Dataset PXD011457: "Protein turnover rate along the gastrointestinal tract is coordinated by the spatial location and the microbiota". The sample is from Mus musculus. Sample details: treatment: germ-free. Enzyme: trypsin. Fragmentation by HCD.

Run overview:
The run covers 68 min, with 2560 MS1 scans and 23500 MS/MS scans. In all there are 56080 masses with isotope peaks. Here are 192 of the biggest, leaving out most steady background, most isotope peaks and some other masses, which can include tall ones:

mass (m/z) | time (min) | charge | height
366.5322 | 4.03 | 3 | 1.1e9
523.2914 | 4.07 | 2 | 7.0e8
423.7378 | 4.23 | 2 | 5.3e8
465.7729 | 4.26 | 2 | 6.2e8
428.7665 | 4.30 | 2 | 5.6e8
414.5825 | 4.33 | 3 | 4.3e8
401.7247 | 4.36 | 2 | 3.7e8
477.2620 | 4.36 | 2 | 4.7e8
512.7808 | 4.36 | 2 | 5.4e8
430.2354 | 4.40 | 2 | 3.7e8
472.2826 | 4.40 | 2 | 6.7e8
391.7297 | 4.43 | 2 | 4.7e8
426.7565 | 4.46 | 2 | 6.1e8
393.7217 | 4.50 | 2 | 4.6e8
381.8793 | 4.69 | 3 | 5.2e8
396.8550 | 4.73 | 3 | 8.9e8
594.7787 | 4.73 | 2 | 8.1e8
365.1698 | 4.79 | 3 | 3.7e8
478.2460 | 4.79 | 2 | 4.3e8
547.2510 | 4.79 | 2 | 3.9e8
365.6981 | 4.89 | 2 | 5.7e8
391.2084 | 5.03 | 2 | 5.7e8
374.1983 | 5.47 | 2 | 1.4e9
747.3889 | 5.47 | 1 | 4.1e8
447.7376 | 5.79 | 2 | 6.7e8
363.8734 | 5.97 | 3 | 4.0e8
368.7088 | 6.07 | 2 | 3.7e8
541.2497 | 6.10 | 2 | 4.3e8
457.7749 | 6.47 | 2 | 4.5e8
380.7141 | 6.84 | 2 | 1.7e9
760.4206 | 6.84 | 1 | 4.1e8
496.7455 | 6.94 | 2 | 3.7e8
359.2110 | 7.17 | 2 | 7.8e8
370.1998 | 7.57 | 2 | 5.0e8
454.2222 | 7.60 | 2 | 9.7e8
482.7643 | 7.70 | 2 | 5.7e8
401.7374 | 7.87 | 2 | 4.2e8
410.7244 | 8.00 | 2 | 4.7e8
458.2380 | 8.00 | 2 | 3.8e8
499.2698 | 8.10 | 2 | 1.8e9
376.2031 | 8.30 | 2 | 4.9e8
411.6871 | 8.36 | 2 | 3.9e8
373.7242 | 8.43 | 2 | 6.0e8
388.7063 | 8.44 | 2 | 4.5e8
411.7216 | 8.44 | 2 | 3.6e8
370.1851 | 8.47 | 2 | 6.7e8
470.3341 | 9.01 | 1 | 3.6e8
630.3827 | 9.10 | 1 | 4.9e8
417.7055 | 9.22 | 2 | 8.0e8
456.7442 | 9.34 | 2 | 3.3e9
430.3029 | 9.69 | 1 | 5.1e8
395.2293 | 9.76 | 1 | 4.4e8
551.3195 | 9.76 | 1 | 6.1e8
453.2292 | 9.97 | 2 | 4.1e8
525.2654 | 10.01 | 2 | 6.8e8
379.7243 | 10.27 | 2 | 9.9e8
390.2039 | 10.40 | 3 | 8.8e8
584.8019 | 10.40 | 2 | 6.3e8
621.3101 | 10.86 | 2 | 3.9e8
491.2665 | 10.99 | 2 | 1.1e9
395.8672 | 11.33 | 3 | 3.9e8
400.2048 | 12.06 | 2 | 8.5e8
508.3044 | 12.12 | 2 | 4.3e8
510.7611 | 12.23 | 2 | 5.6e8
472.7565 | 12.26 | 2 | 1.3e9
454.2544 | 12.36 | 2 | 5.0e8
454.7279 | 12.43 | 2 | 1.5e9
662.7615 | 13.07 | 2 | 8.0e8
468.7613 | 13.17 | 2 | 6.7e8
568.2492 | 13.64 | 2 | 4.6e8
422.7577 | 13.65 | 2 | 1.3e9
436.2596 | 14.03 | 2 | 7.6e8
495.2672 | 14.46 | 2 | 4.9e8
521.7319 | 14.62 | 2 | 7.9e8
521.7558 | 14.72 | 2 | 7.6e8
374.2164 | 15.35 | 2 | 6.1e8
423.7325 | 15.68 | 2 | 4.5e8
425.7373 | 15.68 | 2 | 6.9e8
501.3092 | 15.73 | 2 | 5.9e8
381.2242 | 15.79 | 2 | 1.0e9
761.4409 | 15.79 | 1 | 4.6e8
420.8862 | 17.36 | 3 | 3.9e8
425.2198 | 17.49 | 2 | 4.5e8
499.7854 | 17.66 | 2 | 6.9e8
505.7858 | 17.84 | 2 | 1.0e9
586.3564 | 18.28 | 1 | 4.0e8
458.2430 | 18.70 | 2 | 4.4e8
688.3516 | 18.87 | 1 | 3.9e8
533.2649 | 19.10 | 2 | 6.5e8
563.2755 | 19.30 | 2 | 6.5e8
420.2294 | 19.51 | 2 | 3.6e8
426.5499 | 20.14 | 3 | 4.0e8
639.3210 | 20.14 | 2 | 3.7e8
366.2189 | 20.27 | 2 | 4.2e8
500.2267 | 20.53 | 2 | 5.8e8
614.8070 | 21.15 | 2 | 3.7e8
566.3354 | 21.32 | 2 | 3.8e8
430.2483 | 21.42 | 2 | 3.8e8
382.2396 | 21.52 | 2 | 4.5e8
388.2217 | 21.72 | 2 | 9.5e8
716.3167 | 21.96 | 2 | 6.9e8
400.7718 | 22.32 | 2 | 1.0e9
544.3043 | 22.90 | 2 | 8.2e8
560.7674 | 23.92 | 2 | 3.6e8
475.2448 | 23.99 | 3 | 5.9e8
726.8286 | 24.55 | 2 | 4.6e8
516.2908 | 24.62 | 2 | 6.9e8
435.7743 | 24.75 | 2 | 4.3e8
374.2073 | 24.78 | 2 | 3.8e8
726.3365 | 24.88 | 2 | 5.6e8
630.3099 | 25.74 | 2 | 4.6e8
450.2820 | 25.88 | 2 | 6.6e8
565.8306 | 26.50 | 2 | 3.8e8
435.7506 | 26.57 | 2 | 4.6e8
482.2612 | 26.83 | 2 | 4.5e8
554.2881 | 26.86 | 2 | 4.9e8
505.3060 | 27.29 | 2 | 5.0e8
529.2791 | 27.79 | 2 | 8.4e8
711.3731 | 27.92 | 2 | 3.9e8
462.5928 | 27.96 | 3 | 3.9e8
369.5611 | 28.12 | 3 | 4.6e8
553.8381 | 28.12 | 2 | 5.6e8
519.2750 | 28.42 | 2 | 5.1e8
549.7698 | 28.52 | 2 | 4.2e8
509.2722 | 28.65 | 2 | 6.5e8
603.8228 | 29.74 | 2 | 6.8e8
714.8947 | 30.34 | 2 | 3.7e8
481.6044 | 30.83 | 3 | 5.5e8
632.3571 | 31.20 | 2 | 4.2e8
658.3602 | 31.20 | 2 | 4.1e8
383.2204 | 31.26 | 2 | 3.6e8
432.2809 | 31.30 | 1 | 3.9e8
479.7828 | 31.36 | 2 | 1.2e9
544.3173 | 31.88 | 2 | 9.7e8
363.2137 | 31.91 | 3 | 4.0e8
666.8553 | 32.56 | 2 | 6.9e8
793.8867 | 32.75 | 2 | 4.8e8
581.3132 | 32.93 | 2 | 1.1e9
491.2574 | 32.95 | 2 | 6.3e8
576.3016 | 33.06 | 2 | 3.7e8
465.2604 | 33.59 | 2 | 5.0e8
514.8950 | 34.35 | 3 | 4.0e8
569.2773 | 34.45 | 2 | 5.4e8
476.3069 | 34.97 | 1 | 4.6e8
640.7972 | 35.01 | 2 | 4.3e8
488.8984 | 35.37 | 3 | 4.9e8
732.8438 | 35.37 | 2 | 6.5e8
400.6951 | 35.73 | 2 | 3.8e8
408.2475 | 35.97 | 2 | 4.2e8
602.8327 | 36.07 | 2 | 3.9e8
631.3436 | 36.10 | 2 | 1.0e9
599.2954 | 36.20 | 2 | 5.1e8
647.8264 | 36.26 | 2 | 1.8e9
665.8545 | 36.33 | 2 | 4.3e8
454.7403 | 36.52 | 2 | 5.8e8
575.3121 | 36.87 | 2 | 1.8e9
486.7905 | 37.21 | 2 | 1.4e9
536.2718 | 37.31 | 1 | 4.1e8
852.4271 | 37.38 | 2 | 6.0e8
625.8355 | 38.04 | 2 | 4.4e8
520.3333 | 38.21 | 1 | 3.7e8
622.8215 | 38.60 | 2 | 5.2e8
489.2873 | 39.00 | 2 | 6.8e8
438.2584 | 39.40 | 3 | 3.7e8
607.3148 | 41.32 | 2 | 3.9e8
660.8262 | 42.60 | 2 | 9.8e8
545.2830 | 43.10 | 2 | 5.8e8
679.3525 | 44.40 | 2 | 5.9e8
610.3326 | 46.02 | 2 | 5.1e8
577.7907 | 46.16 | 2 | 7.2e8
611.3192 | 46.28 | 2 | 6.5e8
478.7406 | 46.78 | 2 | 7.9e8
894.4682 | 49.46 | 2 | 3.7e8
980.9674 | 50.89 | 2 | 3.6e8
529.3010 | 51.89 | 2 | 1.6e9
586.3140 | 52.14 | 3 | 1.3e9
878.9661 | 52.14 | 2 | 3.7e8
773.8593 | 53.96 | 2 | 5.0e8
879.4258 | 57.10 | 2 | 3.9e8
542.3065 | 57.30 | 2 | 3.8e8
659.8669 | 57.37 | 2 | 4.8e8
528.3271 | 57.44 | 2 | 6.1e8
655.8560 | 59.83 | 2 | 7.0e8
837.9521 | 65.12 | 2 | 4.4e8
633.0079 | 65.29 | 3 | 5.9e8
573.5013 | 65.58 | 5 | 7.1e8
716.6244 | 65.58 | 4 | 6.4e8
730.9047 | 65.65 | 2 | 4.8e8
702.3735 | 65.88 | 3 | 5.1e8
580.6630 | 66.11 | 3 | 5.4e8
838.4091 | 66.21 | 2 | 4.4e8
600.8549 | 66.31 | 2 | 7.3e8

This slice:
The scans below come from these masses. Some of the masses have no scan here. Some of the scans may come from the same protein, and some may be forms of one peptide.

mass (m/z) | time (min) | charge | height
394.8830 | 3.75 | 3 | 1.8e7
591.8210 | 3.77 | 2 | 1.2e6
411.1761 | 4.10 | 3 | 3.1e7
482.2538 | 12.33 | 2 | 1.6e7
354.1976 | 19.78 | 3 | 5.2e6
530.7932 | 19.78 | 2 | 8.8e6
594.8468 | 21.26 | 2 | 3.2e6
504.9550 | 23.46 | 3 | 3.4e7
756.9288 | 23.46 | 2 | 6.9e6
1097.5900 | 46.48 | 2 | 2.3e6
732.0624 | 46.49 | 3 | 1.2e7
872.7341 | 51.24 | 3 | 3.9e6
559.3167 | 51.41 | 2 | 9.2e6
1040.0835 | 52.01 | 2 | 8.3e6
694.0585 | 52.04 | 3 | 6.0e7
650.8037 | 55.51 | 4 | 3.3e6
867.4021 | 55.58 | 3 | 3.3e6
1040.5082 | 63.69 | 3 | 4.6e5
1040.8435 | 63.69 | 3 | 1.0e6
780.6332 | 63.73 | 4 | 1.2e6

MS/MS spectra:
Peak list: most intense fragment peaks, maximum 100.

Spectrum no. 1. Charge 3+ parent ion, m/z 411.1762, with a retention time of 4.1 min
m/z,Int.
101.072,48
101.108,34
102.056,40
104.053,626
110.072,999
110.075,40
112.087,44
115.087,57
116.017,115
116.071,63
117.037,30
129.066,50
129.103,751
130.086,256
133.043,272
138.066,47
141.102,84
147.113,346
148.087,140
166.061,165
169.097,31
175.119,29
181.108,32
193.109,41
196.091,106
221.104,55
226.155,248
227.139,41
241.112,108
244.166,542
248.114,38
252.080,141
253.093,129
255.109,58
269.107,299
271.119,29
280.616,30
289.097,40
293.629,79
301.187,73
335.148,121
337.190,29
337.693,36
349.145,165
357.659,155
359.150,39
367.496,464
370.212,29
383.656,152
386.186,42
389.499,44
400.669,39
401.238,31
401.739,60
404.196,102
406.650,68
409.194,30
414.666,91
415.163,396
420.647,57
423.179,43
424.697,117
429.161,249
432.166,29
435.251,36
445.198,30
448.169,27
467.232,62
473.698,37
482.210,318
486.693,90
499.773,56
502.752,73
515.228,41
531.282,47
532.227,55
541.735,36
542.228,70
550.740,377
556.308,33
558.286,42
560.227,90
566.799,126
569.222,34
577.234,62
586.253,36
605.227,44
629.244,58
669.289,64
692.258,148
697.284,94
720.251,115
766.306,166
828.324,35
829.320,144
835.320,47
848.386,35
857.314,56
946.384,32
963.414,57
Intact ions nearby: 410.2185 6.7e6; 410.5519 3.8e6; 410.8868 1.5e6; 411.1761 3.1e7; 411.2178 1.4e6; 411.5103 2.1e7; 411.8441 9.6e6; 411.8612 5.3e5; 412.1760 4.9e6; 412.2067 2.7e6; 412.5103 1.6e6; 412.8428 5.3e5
Fragment ions: 147.113 = y1; 244.166 = y2; 404.196 = y3; 848.386 = y6; 424.697 = y6++; 963.414 = y7; 482.210 = y7++; 550.740 = y8++; 367.496 = y8+++; 269.107 = b2; 828.324 = b6; 414.666 = b6++; 129.103 = y1-H2O; 130.086 = y1-NH3; 226.155 = y2-H2O; 227.139 = y2-NH3; 386.186 = y3-H2O; 515.228 = y4-NH3; 946.384 = y7-NH3; 473.698 = y7-NH3++; 541.735 = y8-H2O++; 542.228 = y8-NH3++; 241.112 = a2; 409.194 = int HDR; 432.166 = int DRC(cam); 445.198 = int RC(cam)Q; 560.227 = int DRC(cam)Q; 569.222 = int HDRC(cam); 605.227 = int RC(cam)QC(cam); 101.072 = immonium Q; 101.108 = immonium K; 104.053 = immonium M; 110.072 = immonium H; 112.087 = immonium R-NH3; 133.043 = immonium C(cam)
Sequence: MHDRC(cam)QC(cam)PK
Probability: 99%
Lower-ranked matches: nothing close

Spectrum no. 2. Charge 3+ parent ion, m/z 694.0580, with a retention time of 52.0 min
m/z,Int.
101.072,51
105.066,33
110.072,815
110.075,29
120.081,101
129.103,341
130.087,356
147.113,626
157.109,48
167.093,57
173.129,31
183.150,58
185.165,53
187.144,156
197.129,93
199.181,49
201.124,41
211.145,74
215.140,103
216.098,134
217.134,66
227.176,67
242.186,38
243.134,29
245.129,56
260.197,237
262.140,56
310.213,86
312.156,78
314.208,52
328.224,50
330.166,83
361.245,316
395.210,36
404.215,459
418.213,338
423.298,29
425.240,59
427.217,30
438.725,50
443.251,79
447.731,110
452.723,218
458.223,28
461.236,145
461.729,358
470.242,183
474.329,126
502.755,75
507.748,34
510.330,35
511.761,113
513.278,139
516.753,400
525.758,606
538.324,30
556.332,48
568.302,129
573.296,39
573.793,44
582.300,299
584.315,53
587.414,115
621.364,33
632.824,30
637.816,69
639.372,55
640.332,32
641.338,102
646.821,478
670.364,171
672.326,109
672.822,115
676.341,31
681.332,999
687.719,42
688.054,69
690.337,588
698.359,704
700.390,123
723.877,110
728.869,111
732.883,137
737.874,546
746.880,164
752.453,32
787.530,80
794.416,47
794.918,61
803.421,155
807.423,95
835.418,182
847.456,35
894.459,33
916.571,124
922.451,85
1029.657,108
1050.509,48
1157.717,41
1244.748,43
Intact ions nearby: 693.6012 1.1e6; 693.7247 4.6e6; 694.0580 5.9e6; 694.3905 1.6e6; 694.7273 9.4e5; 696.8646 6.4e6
Fragment ions: 147.113 = y1; 260.197 = y2; 361.245 = y3; 474.329 = y4; 587.414 = y5; 787.530 = y7; 916.571 = y8; 1029.657 = y9; 1157.717 = y10; 1244.748 = y11; 513.278 = b5; 584.315 = b6; 641.338 = b7; 698.359 = b8; 835.418 = b9; 418.213 = b9++; 922.451 = b10; 461.729 = b10++; 1050.509 = b11; 525.758 = b11++; 582.300 = b12++; 646.821 = b13++; 690.337 = b14++; 746.880 = b15++; 803.421 = b16++; 129.103 = y1-H2O; 130.087 = y1-NH3; 242.186 = y2-H2O; 681.332 = b8-NH3; 452.723 = b10-H2O++; 516.753 = b11-H2O++; 573.296 = b12-H2O++; 637.816 = b13-H2O++; 737.874 = b15-H2O++; 794.416 = b16-H2O++; 670.364 = a8; 807.423 = a9; 894.459 = a10; 687.719 = parent-H2O+++; 688.054 = parent-NH3+++; 173.129 = int SI-CO; 187.144 = int IT-CO; 197.129 = int IT-H2O; 199.181 = int IL-CO; 201.124 = int SI; 215.140 = int IT; 216.098 = int SQ; 227.176 = int IL; 243.134 = int IE; 310.213 = int LIT-H2O; 312.156 = int IES-H2O; 314.208 = int SIL; 328.224 = int LIT; 330.166 = int IES; 443.251 = int IESI; 458.223 = int SQIE; 101.072 = immonium Q; 110.072 = immonium H; 573.793 = b12-H2O++ M+1; 794.918 = b16-H2O++ M+1
Sequence: RGLGEAGGHSQIESILITIK picked at isotope +1
Probability: 99%
Lower-ranked matches: nothing close

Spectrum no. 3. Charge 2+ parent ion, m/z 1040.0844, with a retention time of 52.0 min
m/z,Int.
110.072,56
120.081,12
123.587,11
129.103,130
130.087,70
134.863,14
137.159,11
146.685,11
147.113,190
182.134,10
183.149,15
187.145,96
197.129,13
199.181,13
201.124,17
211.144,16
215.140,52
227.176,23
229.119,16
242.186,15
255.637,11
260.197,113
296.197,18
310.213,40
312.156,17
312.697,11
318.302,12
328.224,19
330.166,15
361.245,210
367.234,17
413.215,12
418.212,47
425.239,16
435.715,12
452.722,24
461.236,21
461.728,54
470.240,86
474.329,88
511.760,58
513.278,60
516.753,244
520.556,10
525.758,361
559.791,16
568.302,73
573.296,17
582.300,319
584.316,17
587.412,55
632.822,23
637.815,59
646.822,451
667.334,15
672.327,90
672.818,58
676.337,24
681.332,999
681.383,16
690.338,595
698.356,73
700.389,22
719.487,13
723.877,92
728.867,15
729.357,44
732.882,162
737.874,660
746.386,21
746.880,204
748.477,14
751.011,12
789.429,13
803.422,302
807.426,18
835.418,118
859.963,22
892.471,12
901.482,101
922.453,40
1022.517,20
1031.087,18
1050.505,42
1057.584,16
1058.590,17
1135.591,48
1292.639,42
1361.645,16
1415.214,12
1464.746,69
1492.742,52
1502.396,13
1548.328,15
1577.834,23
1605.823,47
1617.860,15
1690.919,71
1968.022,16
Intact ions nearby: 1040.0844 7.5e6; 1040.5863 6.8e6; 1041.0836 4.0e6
Fragment ions: 147.113 = y1; 260.197 = y2; 361.245 = y3; 474.329 = y4; 587.412 = y5; 513.278 = b5; 584.316 = b6; 698.356 = b8; 835.418 = b9; 922.453 = b10; 461.728 = b10++; 1050.505 = b11; 525.758 = b11++; 582.300 = b12++; 1292.639 = b13; 646.822 = b13++; 690.338 = b14++; 1492.742 = b15; 746.880 = b15++; 1605.823 = b16; 803.422 = b16++; 859.963 = b17++; 129.103 = y1-H2O; 130.087 = y1-NH3; 242.186 = y2-H2O; 681.332 = b8-NH3; 452.722 = b10-H2O++; 516.753 = b11-H2O++; 573.296 = b12-H2O++; 637.815 = b13-H2O++; 1361.645 = b14-H2O; 737.874 = b15-H2O++; 901.482 = b18-H2O++; 807.426 = a9; 1022.517 = a11; 1577.834 = a16; 1031.087 = parent-H2O++; 187.145 = int IT-CO; 197.129 = int IT-H2O; 199.181 = int IL-CO; 201.124 = int SI; 215.140 = int IT; 227.176 = int IL; 310.213 = int LIT-H2O; 312.156 = int IES-H2O; 328.224 = int LIT; 330.166 = int IES; 110.072 = immonium H
Sequence: RGLGEAGGHSQIESILITIK
Probability: 99%
Lower-ranked matches: nothing close

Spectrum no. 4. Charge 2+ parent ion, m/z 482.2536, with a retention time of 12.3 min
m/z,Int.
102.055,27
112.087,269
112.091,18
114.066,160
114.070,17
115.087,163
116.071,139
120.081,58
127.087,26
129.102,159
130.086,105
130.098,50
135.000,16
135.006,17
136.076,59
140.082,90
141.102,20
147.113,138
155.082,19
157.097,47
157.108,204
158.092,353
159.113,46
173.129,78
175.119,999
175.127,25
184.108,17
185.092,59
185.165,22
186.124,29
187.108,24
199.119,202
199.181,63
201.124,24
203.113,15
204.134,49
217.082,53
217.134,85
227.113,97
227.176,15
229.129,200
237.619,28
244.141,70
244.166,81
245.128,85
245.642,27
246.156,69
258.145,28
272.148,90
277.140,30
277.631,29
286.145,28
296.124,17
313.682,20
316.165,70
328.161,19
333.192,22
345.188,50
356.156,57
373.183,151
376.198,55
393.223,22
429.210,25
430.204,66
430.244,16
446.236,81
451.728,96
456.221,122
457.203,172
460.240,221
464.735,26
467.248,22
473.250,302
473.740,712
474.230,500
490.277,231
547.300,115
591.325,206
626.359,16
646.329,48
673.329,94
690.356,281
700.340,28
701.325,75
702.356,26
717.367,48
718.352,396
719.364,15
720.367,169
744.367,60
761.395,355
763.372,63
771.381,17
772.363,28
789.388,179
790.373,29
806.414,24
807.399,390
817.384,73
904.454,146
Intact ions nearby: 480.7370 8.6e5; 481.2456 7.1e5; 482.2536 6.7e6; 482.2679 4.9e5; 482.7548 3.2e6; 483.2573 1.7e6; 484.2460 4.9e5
Fragment ions: 175.119 = y1; 246.156 = y2; 393.223 = y3; 490.277 = y4; 245.642 = y4++; 591.325 = y5; 720.367 = y6; 807.399 = y7; 244.141 = b2; 373.183 = b3; 474.230 = b4; 237.619 = b4++; 286.145 = b5++; 718.352 = b6; 789.388 = b7; 157.108 = y1-H2O; 158.092 = y1-NH3; 229.129 = y2-NH3; 376.198 = y3-NH3; 702.356 = y6-H2O; 790.373 = y7-NH3; 227.113 = b2-NH3; 356.156 = b3-NH3; 456.221 = b4-H2O; 457.203 = b4-NH3; 277.140 = b5-H2O++; 277.631 = b5-NH3++; 700.340 = b6-H2O; 701.325 = b6-NH3; 771.381 = b7-H2O; 772.363 = b7-NH3; 345.188 = a3; 446.236 = a4; 690.356 = a6; 761.395 = a7; 473.250 = parent-H2O++; 473.740 = parent-NH3++; 217.082 = int SE; 217.134 = int PF-CO; 245.128 = int PF; 316.165 = int PFA; 102.055 = immonium E; 112.087 = immonium R-NH3; 120.081 = immonium F
Sequence: RSETPFAR
Probability: 99%
Lower-ranked matches: nothing close

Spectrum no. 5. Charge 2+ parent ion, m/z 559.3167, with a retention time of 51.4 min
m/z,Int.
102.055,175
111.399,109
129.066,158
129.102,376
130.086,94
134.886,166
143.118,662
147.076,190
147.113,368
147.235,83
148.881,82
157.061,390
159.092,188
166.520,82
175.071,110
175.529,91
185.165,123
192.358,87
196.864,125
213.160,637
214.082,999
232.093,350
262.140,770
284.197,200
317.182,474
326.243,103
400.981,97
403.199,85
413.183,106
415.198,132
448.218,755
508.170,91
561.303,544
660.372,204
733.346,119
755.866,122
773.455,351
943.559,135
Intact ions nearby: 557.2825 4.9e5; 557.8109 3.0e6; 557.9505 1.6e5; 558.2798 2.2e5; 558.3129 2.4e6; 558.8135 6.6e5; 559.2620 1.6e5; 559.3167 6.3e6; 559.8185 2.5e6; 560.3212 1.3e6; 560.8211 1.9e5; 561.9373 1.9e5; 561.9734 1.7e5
Fragment ions: 147.113 = y1; 262.140 = y2; 448.218 = y3; 561.303 = y4; 660.372 = y5; 773.455 = y6; 943.559 = y8; 175.071 = b2; 232.093 = b3; 129.102 = y1-H2O; 130.086 = y1-NH3; 157.061 = b2-H2O; 214.082 = b3-H2O; 147.076 = a2; 185.165 = int IV-CO; 213.160 = int IV; 284.197 = int GII; 326.243 = int IIV; 415.198 = int IWD; 159.092 = immonium W
Sequence: SSGIIVIWDK
Probability: 99%
Lower-ranked matches: nothing close

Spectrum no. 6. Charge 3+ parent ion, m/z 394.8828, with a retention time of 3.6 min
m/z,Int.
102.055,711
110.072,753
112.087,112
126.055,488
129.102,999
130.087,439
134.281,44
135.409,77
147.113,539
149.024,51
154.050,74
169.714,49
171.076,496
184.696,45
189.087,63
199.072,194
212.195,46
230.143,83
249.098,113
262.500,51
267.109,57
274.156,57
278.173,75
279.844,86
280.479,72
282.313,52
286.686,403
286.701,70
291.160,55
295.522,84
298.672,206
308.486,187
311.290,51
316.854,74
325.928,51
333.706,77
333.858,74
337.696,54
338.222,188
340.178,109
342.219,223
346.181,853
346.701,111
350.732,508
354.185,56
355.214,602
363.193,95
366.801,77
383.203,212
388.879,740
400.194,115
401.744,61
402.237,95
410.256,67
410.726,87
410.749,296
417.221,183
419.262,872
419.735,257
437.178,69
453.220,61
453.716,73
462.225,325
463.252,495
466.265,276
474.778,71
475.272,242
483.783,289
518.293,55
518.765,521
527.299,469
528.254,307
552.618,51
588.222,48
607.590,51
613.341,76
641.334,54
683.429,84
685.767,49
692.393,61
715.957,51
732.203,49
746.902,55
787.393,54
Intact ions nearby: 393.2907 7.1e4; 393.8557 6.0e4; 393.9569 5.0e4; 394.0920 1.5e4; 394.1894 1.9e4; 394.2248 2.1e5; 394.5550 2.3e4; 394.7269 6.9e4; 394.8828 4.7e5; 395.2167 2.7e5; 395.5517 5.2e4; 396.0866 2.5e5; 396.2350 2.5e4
Fragment ions: 147.113 = y1; 286.701 = y4++; 350.732 = y5++; 419.262 = y6++; 279.844 = y6+++; 483.783 = y7++; 527.299 = y8++; 462.225 = b7++; 518.765 = b8++; 129.102 = y1-H2O; 130.087 = y1-NH3; 683.429 = y5-NH3; 342.219 = y5-NH3++; 410.749 = y6-NH3++; 474.778 = y7-H2O++; 475.272 = y7-NH3++; 518.293 = y8-H2O++; 199.072 = b2-H2O; 453.220 = b7-H2O++; 453.716 = b7-NH3++; 102.055 = a1; 189.087 = a2; 388.879 = parent-H2O+++; 249.098 = int EH-H2O; 267.109 = int EH; 110.072 = immonium H; 112.087 = immonium R-NH3
Sequence: ESEHQRRLK
Probability: 99%
Lower-ranked matches: nothing close

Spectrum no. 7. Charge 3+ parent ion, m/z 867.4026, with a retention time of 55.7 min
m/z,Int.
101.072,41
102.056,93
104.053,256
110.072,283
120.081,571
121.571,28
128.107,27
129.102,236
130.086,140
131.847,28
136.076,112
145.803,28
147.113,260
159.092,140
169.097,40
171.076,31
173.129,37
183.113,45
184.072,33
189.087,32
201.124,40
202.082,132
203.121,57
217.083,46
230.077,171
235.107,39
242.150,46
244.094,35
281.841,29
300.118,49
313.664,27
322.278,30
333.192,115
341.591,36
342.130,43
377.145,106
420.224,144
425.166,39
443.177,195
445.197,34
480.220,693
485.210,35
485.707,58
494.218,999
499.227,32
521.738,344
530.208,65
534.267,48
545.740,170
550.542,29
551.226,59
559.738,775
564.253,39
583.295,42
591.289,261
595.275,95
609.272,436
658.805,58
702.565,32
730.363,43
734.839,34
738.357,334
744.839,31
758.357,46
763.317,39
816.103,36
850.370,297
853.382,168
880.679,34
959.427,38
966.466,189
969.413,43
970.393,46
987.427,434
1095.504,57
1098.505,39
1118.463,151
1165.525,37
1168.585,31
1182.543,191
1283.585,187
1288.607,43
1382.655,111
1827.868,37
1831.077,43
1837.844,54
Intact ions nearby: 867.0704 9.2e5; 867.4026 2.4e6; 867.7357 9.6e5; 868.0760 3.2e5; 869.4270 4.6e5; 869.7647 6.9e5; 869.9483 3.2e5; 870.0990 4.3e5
Fragment ions: 147.113 = y1; 333.192 = y2; 420.224 = y3; 534.267 = y4; 591.289 = y5; 738.357 = y6; 853.382 = y7; 966.466 = y8; 1095.504 = y9; 1182.543 = y10; 1283.585 = y11; 1382.655 = y12; 230.077 = b2; 377.145 = b3; 850.370 = b7; 987.427 = b8; 494.218 = b8++; 1118.463 = b9; 559.738 = b9++; 609.272 = b10++; 658.805 = b11++; 129.102 = y1-H2O; 130.086 = y1-NH3; 1165.525 = y10-NH3; 969.413 = b8-H2O; 970.393 = b8-NH3; 485.210 = b8-H2O++; 485.707 = b8-NH3++; 551.226 = b9-NH3++; 202.082 = a2; 959.427 = a8; 171.076 = int TS-H2O; 173.129 = int VT-CO; 183.113 = int VT-H2O; 189.087 = int TS; 201.124 = int VT; 217.083 = int SE; 102.056 = immonium E; 104.053 = immonium M; 110.072 = immonium H; 120.081 = immonium F; 159.092 = immonium W
Sequence: NDFTTRDHMVVTSELDFGNSWK picked at isotope +1
Probability: 99%
Lower-ranked matches: nothing close

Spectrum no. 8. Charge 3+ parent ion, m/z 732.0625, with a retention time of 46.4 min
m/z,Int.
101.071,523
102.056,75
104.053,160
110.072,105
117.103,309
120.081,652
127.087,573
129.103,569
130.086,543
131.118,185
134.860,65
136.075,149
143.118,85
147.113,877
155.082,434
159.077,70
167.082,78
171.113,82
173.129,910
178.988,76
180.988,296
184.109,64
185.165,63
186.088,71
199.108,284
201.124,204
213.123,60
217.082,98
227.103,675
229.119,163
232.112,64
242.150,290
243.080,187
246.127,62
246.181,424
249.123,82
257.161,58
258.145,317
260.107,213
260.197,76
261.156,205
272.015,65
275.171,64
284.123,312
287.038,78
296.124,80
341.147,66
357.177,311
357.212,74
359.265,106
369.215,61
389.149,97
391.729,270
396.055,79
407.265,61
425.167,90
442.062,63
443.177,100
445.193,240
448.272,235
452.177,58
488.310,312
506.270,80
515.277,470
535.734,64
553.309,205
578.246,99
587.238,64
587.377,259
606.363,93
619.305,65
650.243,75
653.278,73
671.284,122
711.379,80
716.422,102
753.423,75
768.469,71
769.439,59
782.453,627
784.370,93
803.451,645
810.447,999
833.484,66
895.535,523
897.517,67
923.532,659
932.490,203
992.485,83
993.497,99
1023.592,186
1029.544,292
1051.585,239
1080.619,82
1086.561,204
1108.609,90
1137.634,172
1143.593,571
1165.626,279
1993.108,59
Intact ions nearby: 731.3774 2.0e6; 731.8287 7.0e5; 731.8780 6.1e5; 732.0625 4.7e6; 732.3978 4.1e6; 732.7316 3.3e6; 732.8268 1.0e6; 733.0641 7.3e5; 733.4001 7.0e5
Fragment ions: 147.113 = y1; 246.181 = y2; 359.265 = y3; 488.310 = y4; 587.377 = y5; 716.422 = y6; 803.451 = y7; 932.490 = y8; 1029.544 = y9; 515.277 = y9++; 1086.561 = y10; 1143.593 = y11; 155.082 = b2; 284.123 = b3; 553.309 = b5; 711.379 = b7; 810.447 = b8; 923.532 = b9; 1051.585 = b10; 1108.609 = b11; 1165.626 = b12; 129.103 = y1-H2O; 130.086 = y1-NH3; 506.270 = y9-H2O++; 127.087 = a2; 782.453 = a8; 895.535 = a9; 1023.592 = a10; 1080.619 = a11; 1137.634 = a12; 159.077 = int TG; 186.088 = int QG; 199.108 = int PE-CO; 201.124 = int EV-CO; 217.082 = int ES; 227.103 = int PE; 229.119 = int EV; 242.150 = int LQ; 258.145 = int TGV; 341.147 = int GGPE; 443.177 = int PESE; 445.193 = int ESEV; 671.284 = int PESEVE; 101.071 = immonium Q; 102.056 = immonium E
Sequence: GPEIRTGVLQGGPESEVEIVK
Probability: 99%
Lower-ranked matches: nothing close

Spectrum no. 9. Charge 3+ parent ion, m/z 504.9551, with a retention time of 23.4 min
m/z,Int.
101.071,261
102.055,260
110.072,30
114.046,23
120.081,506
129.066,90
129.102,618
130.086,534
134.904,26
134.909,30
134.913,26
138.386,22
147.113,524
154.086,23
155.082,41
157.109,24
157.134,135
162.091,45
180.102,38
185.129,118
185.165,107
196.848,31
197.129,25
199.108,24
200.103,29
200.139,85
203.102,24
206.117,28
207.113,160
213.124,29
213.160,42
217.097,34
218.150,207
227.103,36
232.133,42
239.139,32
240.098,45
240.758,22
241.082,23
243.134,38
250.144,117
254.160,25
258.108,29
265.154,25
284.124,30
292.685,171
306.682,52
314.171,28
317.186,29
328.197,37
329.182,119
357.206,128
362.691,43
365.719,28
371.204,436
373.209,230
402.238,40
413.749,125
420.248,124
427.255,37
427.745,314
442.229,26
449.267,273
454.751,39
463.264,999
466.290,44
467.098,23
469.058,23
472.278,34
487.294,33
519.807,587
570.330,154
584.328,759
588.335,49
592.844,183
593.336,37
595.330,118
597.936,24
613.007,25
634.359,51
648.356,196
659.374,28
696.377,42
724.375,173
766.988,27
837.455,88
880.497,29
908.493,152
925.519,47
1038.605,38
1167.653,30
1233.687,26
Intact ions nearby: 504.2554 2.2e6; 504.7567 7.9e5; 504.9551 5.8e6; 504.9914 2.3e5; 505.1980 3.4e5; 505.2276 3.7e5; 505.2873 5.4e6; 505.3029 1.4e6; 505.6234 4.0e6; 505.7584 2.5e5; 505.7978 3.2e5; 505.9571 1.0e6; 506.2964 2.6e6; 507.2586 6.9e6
Fragment ions: 147.113 = y1; 218.150 = y2; 588.335 = y5; 659.374 = y6; 157.109 = b2++; 306.682 = b5++; 371.204 = b6++; 427.745 = b7++; 925.519 = b8; 463.264 = b8++; 1038.605 = b9; 519.807 = b9++; 1167.653 = b10; 584.328 = b10++; 648.356 = b11++; 129.102 = y1-H2O; 130.086 = y1-NH3; 200.139 = y2-H2O; 328.197 = y3-H2O; 329.182 = y3-NH3; 570.330 = y5-H2O; 466.290 = b4-NH3; 595.330 = b5-NH3; 724.375 = b6-NH3; 362.691 = b6-NH3++; 837.455 = b7-NH3; 908.493 = b8-NH3; 454.751 = b8-NH3++; 157.134 = int LA-CO; 185.129 = int LA; 200.103 = int QA; 240.098 = int EQ-H2O; 243.134 = int EL; 258.108 = int EQ; 314.171 = int ELA; 427.255 = int ELAL; 442.229 = int ALEQ; 101.071 = immonium Q; 102.055 = immonium E
Sequence: RRVAEELALEQAK
Probability: 99%
Lower-ranked matches: nothing close

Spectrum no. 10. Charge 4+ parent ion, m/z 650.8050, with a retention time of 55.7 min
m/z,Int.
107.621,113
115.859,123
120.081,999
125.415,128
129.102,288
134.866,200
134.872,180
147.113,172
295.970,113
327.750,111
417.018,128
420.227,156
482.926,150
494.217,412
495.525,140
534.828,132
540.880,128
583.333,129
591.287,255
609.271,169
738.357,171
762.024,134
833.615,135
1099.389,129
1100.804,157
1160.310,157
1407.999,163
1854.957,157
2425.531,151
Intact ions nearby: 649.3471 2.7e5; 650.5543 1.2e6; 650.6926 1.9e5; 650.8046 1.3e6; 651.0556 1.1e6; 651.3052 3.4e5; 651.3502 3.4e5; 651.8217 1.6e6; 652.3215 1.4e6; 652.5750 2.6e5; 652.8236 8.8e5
Fragment ions: 147.113 = y1; 420.227 = y3; 591.287 = y5; 738.357 = y6; 494.217 = b8++; 609.271 = b10++; 129.102 = y1-H2O; 120.081 = immonium F
Sequence: NDFTTRDHMVVTSELDFGNSWK picked at isotope +1
Probability: 90%
Lower-ranked matches: nothing close

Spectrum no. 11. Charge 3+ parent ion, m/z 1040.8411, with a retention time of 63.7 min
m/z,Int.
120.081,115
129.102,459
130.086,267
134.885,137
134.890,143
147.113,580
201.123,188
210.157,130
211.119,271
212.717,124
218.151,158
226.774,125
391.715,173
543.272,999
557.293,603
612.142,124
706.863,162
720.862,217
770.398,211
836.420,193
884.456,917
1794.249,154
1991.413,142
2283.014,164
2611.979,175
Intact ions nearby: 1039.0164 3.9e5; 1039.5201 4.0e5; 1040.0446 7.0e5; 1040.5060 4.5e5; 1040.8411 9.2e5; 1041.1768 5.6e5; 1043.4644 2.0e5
Fragment ions: 147.113 = y1; 218.151 = y2; 836.420 = y8; 391.715 = b7++; 543.272 = b10++; 720.862 = b14++; 770.398 = b15++; 884.456 = b17++; 129.102 = y1-H2O; 130.086 = y1-NH3; 201.123 = y2-NH3; 211.119 = b2-NH3
Sequence: ARPTRAETSDVANAVLDGADC(cam)IMLSGETAK picked at isotope +1
Probability: 90%
Lower-ranked matches: nothing close

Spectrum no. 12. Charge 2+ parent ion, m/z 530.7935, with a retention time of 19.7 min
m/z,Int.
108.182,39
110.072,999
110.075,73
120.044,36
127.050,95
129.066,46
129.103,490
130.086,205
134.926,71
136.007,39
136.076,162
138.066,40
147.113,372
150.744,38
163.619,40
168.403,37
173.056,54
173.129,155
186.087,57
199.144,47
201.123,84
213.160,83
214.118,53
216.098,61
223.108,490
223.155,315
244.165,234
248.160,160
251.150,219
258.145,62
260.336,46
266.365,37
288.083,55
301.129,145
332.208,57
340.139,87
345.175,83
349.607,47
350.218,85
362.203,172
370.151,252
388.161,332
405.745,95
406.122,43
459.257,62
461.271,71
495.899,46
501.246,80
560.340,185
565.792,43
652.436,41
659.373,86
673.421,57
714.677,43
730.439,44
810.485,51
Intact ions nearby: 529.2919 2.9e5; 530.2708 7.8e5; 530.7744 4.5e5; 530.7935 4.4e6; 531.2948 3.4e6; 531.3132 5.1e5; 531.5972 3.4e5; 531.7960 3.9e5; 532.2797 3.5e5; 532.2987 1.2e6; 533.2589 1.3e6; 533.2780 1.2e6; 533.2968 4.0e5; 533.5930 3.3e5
Fragment ions: 147.113 = y1; 248.160 = y2; 362.203 = y3; 461.271 = y4; 560.340 = y5; 673.421 = y6; 810.485 = y7; 405.745 = y7++; 388.161 = b3; 501.246 = b4; 129.103 = y1-H2O; 130.086 = y1-NH3; 345.175 = y3-NH3; 370.151 = b3-H2O; 223.108 = a2; 199.144 = int VV; 213.160 = int IV; 214.118 = int VN; 216.098 = int NT; 223.155 = int HI-CO; 251.150 = int HI; 301.129 = int YH; 350.218 = int HIV; 110.072 = immonium H; 136.076 = immonium Y
Sequence: SYHIVVNTK
Probability: 99%
Lower-ranked matches: nothing close

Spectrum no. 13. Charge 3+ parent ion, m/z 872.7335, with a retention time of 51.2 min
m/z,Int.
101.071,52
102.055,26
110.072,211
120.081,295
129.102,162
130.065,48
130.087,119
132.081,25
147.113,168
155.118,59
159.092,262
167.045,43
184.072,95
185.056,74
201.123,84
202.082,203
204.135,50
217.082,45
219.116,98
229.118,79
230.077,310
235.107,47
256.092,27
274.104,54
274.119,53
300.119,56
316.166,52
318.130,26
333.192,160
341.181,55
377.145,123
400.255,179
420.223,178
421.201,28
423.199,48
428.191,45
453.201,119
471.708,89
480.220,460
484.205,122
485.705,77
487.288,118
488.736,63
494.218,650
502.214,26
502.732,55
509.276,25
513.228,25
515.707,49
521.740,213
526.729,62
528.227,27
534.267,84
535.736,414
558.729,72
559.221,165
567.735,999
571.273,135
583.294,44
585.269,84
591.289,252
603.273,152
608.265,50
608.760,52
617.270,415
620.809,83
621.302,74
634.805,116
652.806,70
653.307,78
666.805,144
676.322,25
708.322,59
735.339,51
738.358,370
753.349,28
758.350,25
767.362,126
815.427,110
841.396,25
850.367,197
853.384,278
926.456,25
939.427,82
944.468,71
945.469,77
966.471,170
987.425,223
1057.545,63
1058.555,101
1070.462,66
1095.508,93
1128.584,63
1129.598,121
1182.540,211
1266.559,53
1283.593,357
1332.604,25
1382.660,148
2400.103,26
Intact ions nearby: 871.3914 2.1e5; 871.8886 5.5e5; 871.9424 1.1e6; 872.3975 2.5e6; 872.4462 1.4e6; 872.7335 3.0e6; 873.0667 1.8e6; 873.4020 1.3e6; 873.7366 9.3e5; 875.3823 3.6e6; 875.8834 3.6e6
Fragment ions: 147.113 = y1; 333.192 = y2; 420.223 = y3; 534.267 = y4; 591.289 = y5; 738.358 = y6; 853.384 = y7; 966.471 = y8; 1095.508 = y9; 1182.540 = y10; 1283.593 = y11; 1382.660 = y12; 230.077 = b2; 377.145 = b3; 735.339 = b6; 850.367 = b7; 987.425 = b8; 494.218 = b8++; 567.735 = b9++; 617.270 = b10++; 1332.604 = b11; 666.805 = b11++; 939.427 = b16++; 129.102 = y1-H2O; 130.087 = y1-NH3; 316.166 = y2-NH3; 1266.559 = y11-NH3; 485.705 = b8-NH3++; 1070.462 = b9-CH4SO; 558.729 = b9-H2O++; 559.221 = b9-NH3++; 608.265 = b10-H2O++; 608.760 = b10-NH3++; 708.322 = b12-H2O++; 202.082 = a2; 201.123 = int VT; 217.082 = int SE; 229.118 = int LD; 274.119 = int SW; 300.119 = int TSE-H2O; 318.130 = int TSE; 102.055 = immonium E; 110.072 = immonium H; 120.081 = immonium F; 159.092 = immonium W
Sequence: NDFTTRDHM(ox)VVTSELDFGNSWK picked at isotope +1
Probability: 99%
Lower-ranked matches: nothing close

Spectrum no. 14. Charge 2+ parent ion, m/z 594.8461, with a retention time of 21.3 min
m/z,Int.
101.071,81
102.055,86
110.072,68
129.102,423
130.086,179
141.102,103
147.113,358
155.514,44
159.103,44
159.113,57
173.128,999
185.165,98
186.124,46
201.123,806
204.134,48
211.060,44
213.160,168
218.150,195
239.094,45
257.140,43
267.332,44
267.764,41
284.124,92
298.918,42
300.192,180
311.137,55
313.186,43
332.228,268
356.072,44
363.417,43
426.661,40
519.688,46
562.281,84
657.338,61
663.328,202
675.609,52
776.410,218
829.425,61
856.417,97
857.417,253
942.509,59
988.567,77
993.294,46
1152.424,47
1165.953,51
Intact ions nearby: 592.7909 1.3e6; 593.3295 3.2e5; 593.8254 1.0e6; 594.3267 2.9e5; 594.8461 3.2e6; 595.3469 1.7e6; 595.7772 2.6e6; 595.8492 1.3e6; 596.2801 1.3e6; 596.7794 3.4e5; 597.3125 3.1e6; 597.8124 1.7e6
Fragment ions: 147.113 = y1; 332.228 = y2; 562.281 = y4; 663.328 = y5; 776.410 = y6; 988.567 = y8; 201.123 = b2; 300.192 = b3; 129.102 = y1-H2O; 130.086 = y1-NH3; 173.128 = a2; 185.165 = int VL-CO; 213.160 = int VL
Sequence: TVVLLTDDK(cam)K
Probability: 75%
Lower-ranked matches: nothing close

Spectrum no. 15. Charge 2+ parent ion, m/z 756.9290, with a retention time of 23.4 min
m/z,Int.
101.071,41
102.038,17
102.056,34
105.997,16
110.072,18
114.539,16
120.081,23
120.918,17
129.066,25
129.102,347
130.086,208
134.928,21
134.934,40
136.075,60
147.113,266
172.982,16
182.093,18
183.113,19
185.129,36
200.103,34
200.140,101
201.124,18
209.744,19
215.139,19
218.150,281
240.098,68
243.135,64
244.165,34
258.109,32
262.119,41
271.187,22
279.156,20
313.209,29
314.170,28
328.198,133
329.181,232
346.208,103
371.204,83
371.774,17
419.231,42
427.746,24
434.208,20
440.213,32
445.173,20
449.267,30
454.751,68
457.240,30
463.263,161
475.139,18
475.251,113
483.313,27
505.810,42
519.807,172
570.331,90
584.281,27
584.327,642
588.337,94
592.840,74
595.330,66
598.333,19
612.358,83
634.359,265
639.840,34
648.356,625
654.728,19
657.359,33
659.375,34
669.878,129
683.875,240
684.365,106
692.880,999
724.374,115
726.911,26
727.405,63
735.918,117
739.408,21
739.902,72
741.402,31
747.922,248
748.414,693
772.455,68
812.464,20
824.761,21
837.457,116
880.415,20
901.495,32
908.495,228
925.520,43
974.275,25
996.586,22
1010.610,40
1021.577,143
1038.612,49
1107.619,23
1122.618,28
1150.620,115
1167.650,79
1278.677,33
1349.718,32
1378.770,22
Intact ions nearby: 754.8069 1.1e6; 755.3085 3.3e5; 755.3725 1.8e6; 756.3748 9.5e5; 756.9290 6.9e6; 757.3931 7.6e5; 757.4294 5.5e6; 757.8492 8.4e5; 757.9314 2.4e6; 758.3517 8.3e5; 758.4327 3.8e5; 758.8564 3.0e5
Same neutral mass as scan 9, at another charge and at about the same time. Recurring here: that scan's b9++, b10, b10++, b11++, y1, y2, y5 and y6.
Fragment ions: 147.113 = y1; 218.150 = y2; 346.208 = y3; 475.251 = y4; 588.337 = y5; 659.375 = y6; 772.455 = y7; 901.495 = y8; 313.209 = b2; 483.313 = b4; 612.358 = b5; 741.402 = b6; 371.204 = b6++; 427.746 = b7++; 925.520 = b8; 463.263 = b8++; 1038.612 = b9; 519.807 = b9++; 1167.650 = b10; 584.327 = b10++; 648.356 = b11++; 683.875 = b12++; 129.102 = y1-H2O; 130.086 = y1-NH3; 200.140 = y2-H2O; 201.124 = y2-NH3; 328.198 = y3-H2O; 329.181 = y3-NH3; 457.240 = y4-H2O; 669.878 = y12-H2O++; 595.330 = b5-NH3; 724.374 = b6-NH3; 837.457 = b7-NH3; 419.231 = b7-NH3++; 908.495 = b8-NH3; 454.751 = b8-NH3++; 1021.577 = b9-NH3; 1150.620 = b10-NH3; 1278.677 = b11-NH3; 639.840 = b11-NH3++; 1349.718 = b12-NH3; 1010.610 = a9; 747.922 = parent-H2O++; 748.414 = parent-NH3++; 185.129 = int LA; 200.103 = int QA; 215.139 = int EL-CO; 240.098 = int EQ-H2O; 243.135 = int EL; 258.109 = int EQ; 314.170 = int ELA; 101.071 = immonium Q; 102.056 = immonium E
Sequence: RRVAEELALEQAK
Probability: 99%
Lower-ranked matches: nothing close

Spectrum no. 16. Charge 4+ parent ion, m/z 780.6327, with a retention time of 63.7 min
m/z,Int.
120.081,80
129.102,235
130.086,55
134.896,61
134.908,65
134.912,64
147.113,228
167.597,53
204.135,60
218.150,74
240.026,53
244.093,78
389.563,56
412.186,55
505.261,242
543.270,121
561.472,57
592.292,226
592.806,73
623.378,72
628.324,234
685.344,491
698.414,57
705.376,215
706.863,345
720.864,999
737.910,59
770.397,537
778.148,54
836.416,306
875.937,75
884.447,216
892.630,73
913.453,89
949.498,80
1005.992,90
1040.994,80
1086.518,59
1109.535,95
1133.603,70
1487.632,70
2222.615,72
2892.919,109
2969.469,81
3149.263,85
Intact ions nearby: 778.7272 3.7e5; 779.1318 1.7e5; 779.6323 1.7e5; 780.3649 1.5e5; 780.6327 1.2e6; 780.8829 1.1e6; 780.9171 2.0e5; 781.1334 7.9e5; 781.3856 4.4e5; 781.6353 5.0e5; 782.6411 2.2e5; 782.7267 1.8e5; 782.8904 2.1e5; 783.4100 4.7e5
Fragment ions: 147.113 = y1; 218.150 = y2; 505.261 = y5; 592.292 = y6; 705.376 = y7; 836.416 = y8; 949.498 = y9; 1109.535 = y10; 543.270 = b10++; 592.806 = b11++; 628.324 = b12++; 685.344 = b13++; 720.864 = b14++; 770.397 = b15++; 884.447 = b17++; 1005.992 = b20++; 129.102 = y1-H2O; 130.086 = y1-NH3; 244.093 = int DGA
Sequence: ARPTRAETSDVANAVLDGADC(cam)IMLSGETAK
Probability: 99%
Lower-ranked matches: nothing close

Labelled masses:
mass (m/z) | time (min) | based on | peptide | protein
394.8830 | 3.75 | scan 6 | ESEHQRRLK | Chchd3
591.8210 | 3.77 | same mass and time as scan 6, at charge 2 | ESEHQRRLK | Chchd3
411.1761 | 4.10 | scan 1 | MHDRC(cam)QC(cam)PK | Muc2
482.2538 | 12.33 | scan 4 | RSETPFAR | Muc2
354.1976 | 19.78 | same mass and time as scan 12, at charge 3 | SYHIVVNTK | Muc2
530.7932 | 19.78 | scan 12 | SYHIVVNTK | Muc2
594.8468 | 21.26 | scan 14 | TVVLLTDDK(cam)K (uncertain) | Muc2, if the peptide is right
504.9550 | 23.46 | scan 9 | RRVAEELALEQAK | Chchd3
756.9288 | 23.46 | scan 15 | RRVAEELALEQAK | Chchd3
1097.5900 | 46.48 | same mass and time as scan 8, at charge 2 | GPEIRTGVLQGGPESEVEIVK | Pklr
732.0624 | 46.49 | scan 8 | GPEIRTGVLQGGPESEVEIVK | Pklr
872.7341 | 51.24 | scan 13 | NDFTTRDHM(ox)VVTSELDFGNSWK picked at isotope +1 | Muc2
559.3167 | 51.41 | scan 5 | SSGIIVIWDK | Muc2
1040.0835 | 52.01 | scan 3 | RGLGEAGGHSQIESILITIK | Muc2
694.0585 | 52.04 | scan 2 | RGLGEAGGHSQIESILITIK picked at isotope +1 | Muc2
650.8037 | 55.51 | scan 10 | NDFTTRDHMVVTSELDFGNSWK picked at isotope +1 | Muc2
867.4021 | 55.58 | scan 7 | NDFTTRDHMVVTSELDFGNSWK picked at isotope +1 | Muc2
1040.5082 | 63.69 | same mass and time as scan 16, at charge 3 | ARPTRAETSDVANAVLDGADC(cam)IMLSGETAK | Pklr
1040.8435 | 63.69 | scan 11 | ARPTRAETSDVANAVLDGADC(cam)IMLSGETAK picked at isotope +1 | Pklr
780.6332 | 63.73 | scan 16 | ARPTRAETSDVANAVLDGADC(cam)IMLSGETAK | Pklr

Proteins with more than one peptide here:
- Scans 1, 2, 3, 4, 5, 7, 10, 12 and 13: 6 peptides of Mucin-2 (Muc2, Q80Z19). These scans cover residues 77-96, 249-257, 487-495, 591-598, 961-970 and 999-1020 of its 4576 residues. Scan 14 may belong here too.
- Scans 6, 9 and 15: 2 peptides of MICOS complex subunit Mic19 (Chchd3, Q9CRB9). These scans cover residues 64-76 and 78-86 of its 227 residues.
- Scans 8, 11 and 16: 2 peptides of Pyruvate kinase PKLR (Pklr, P53657). These scans cover residues 159-179 and 381-410 of its 574 residues.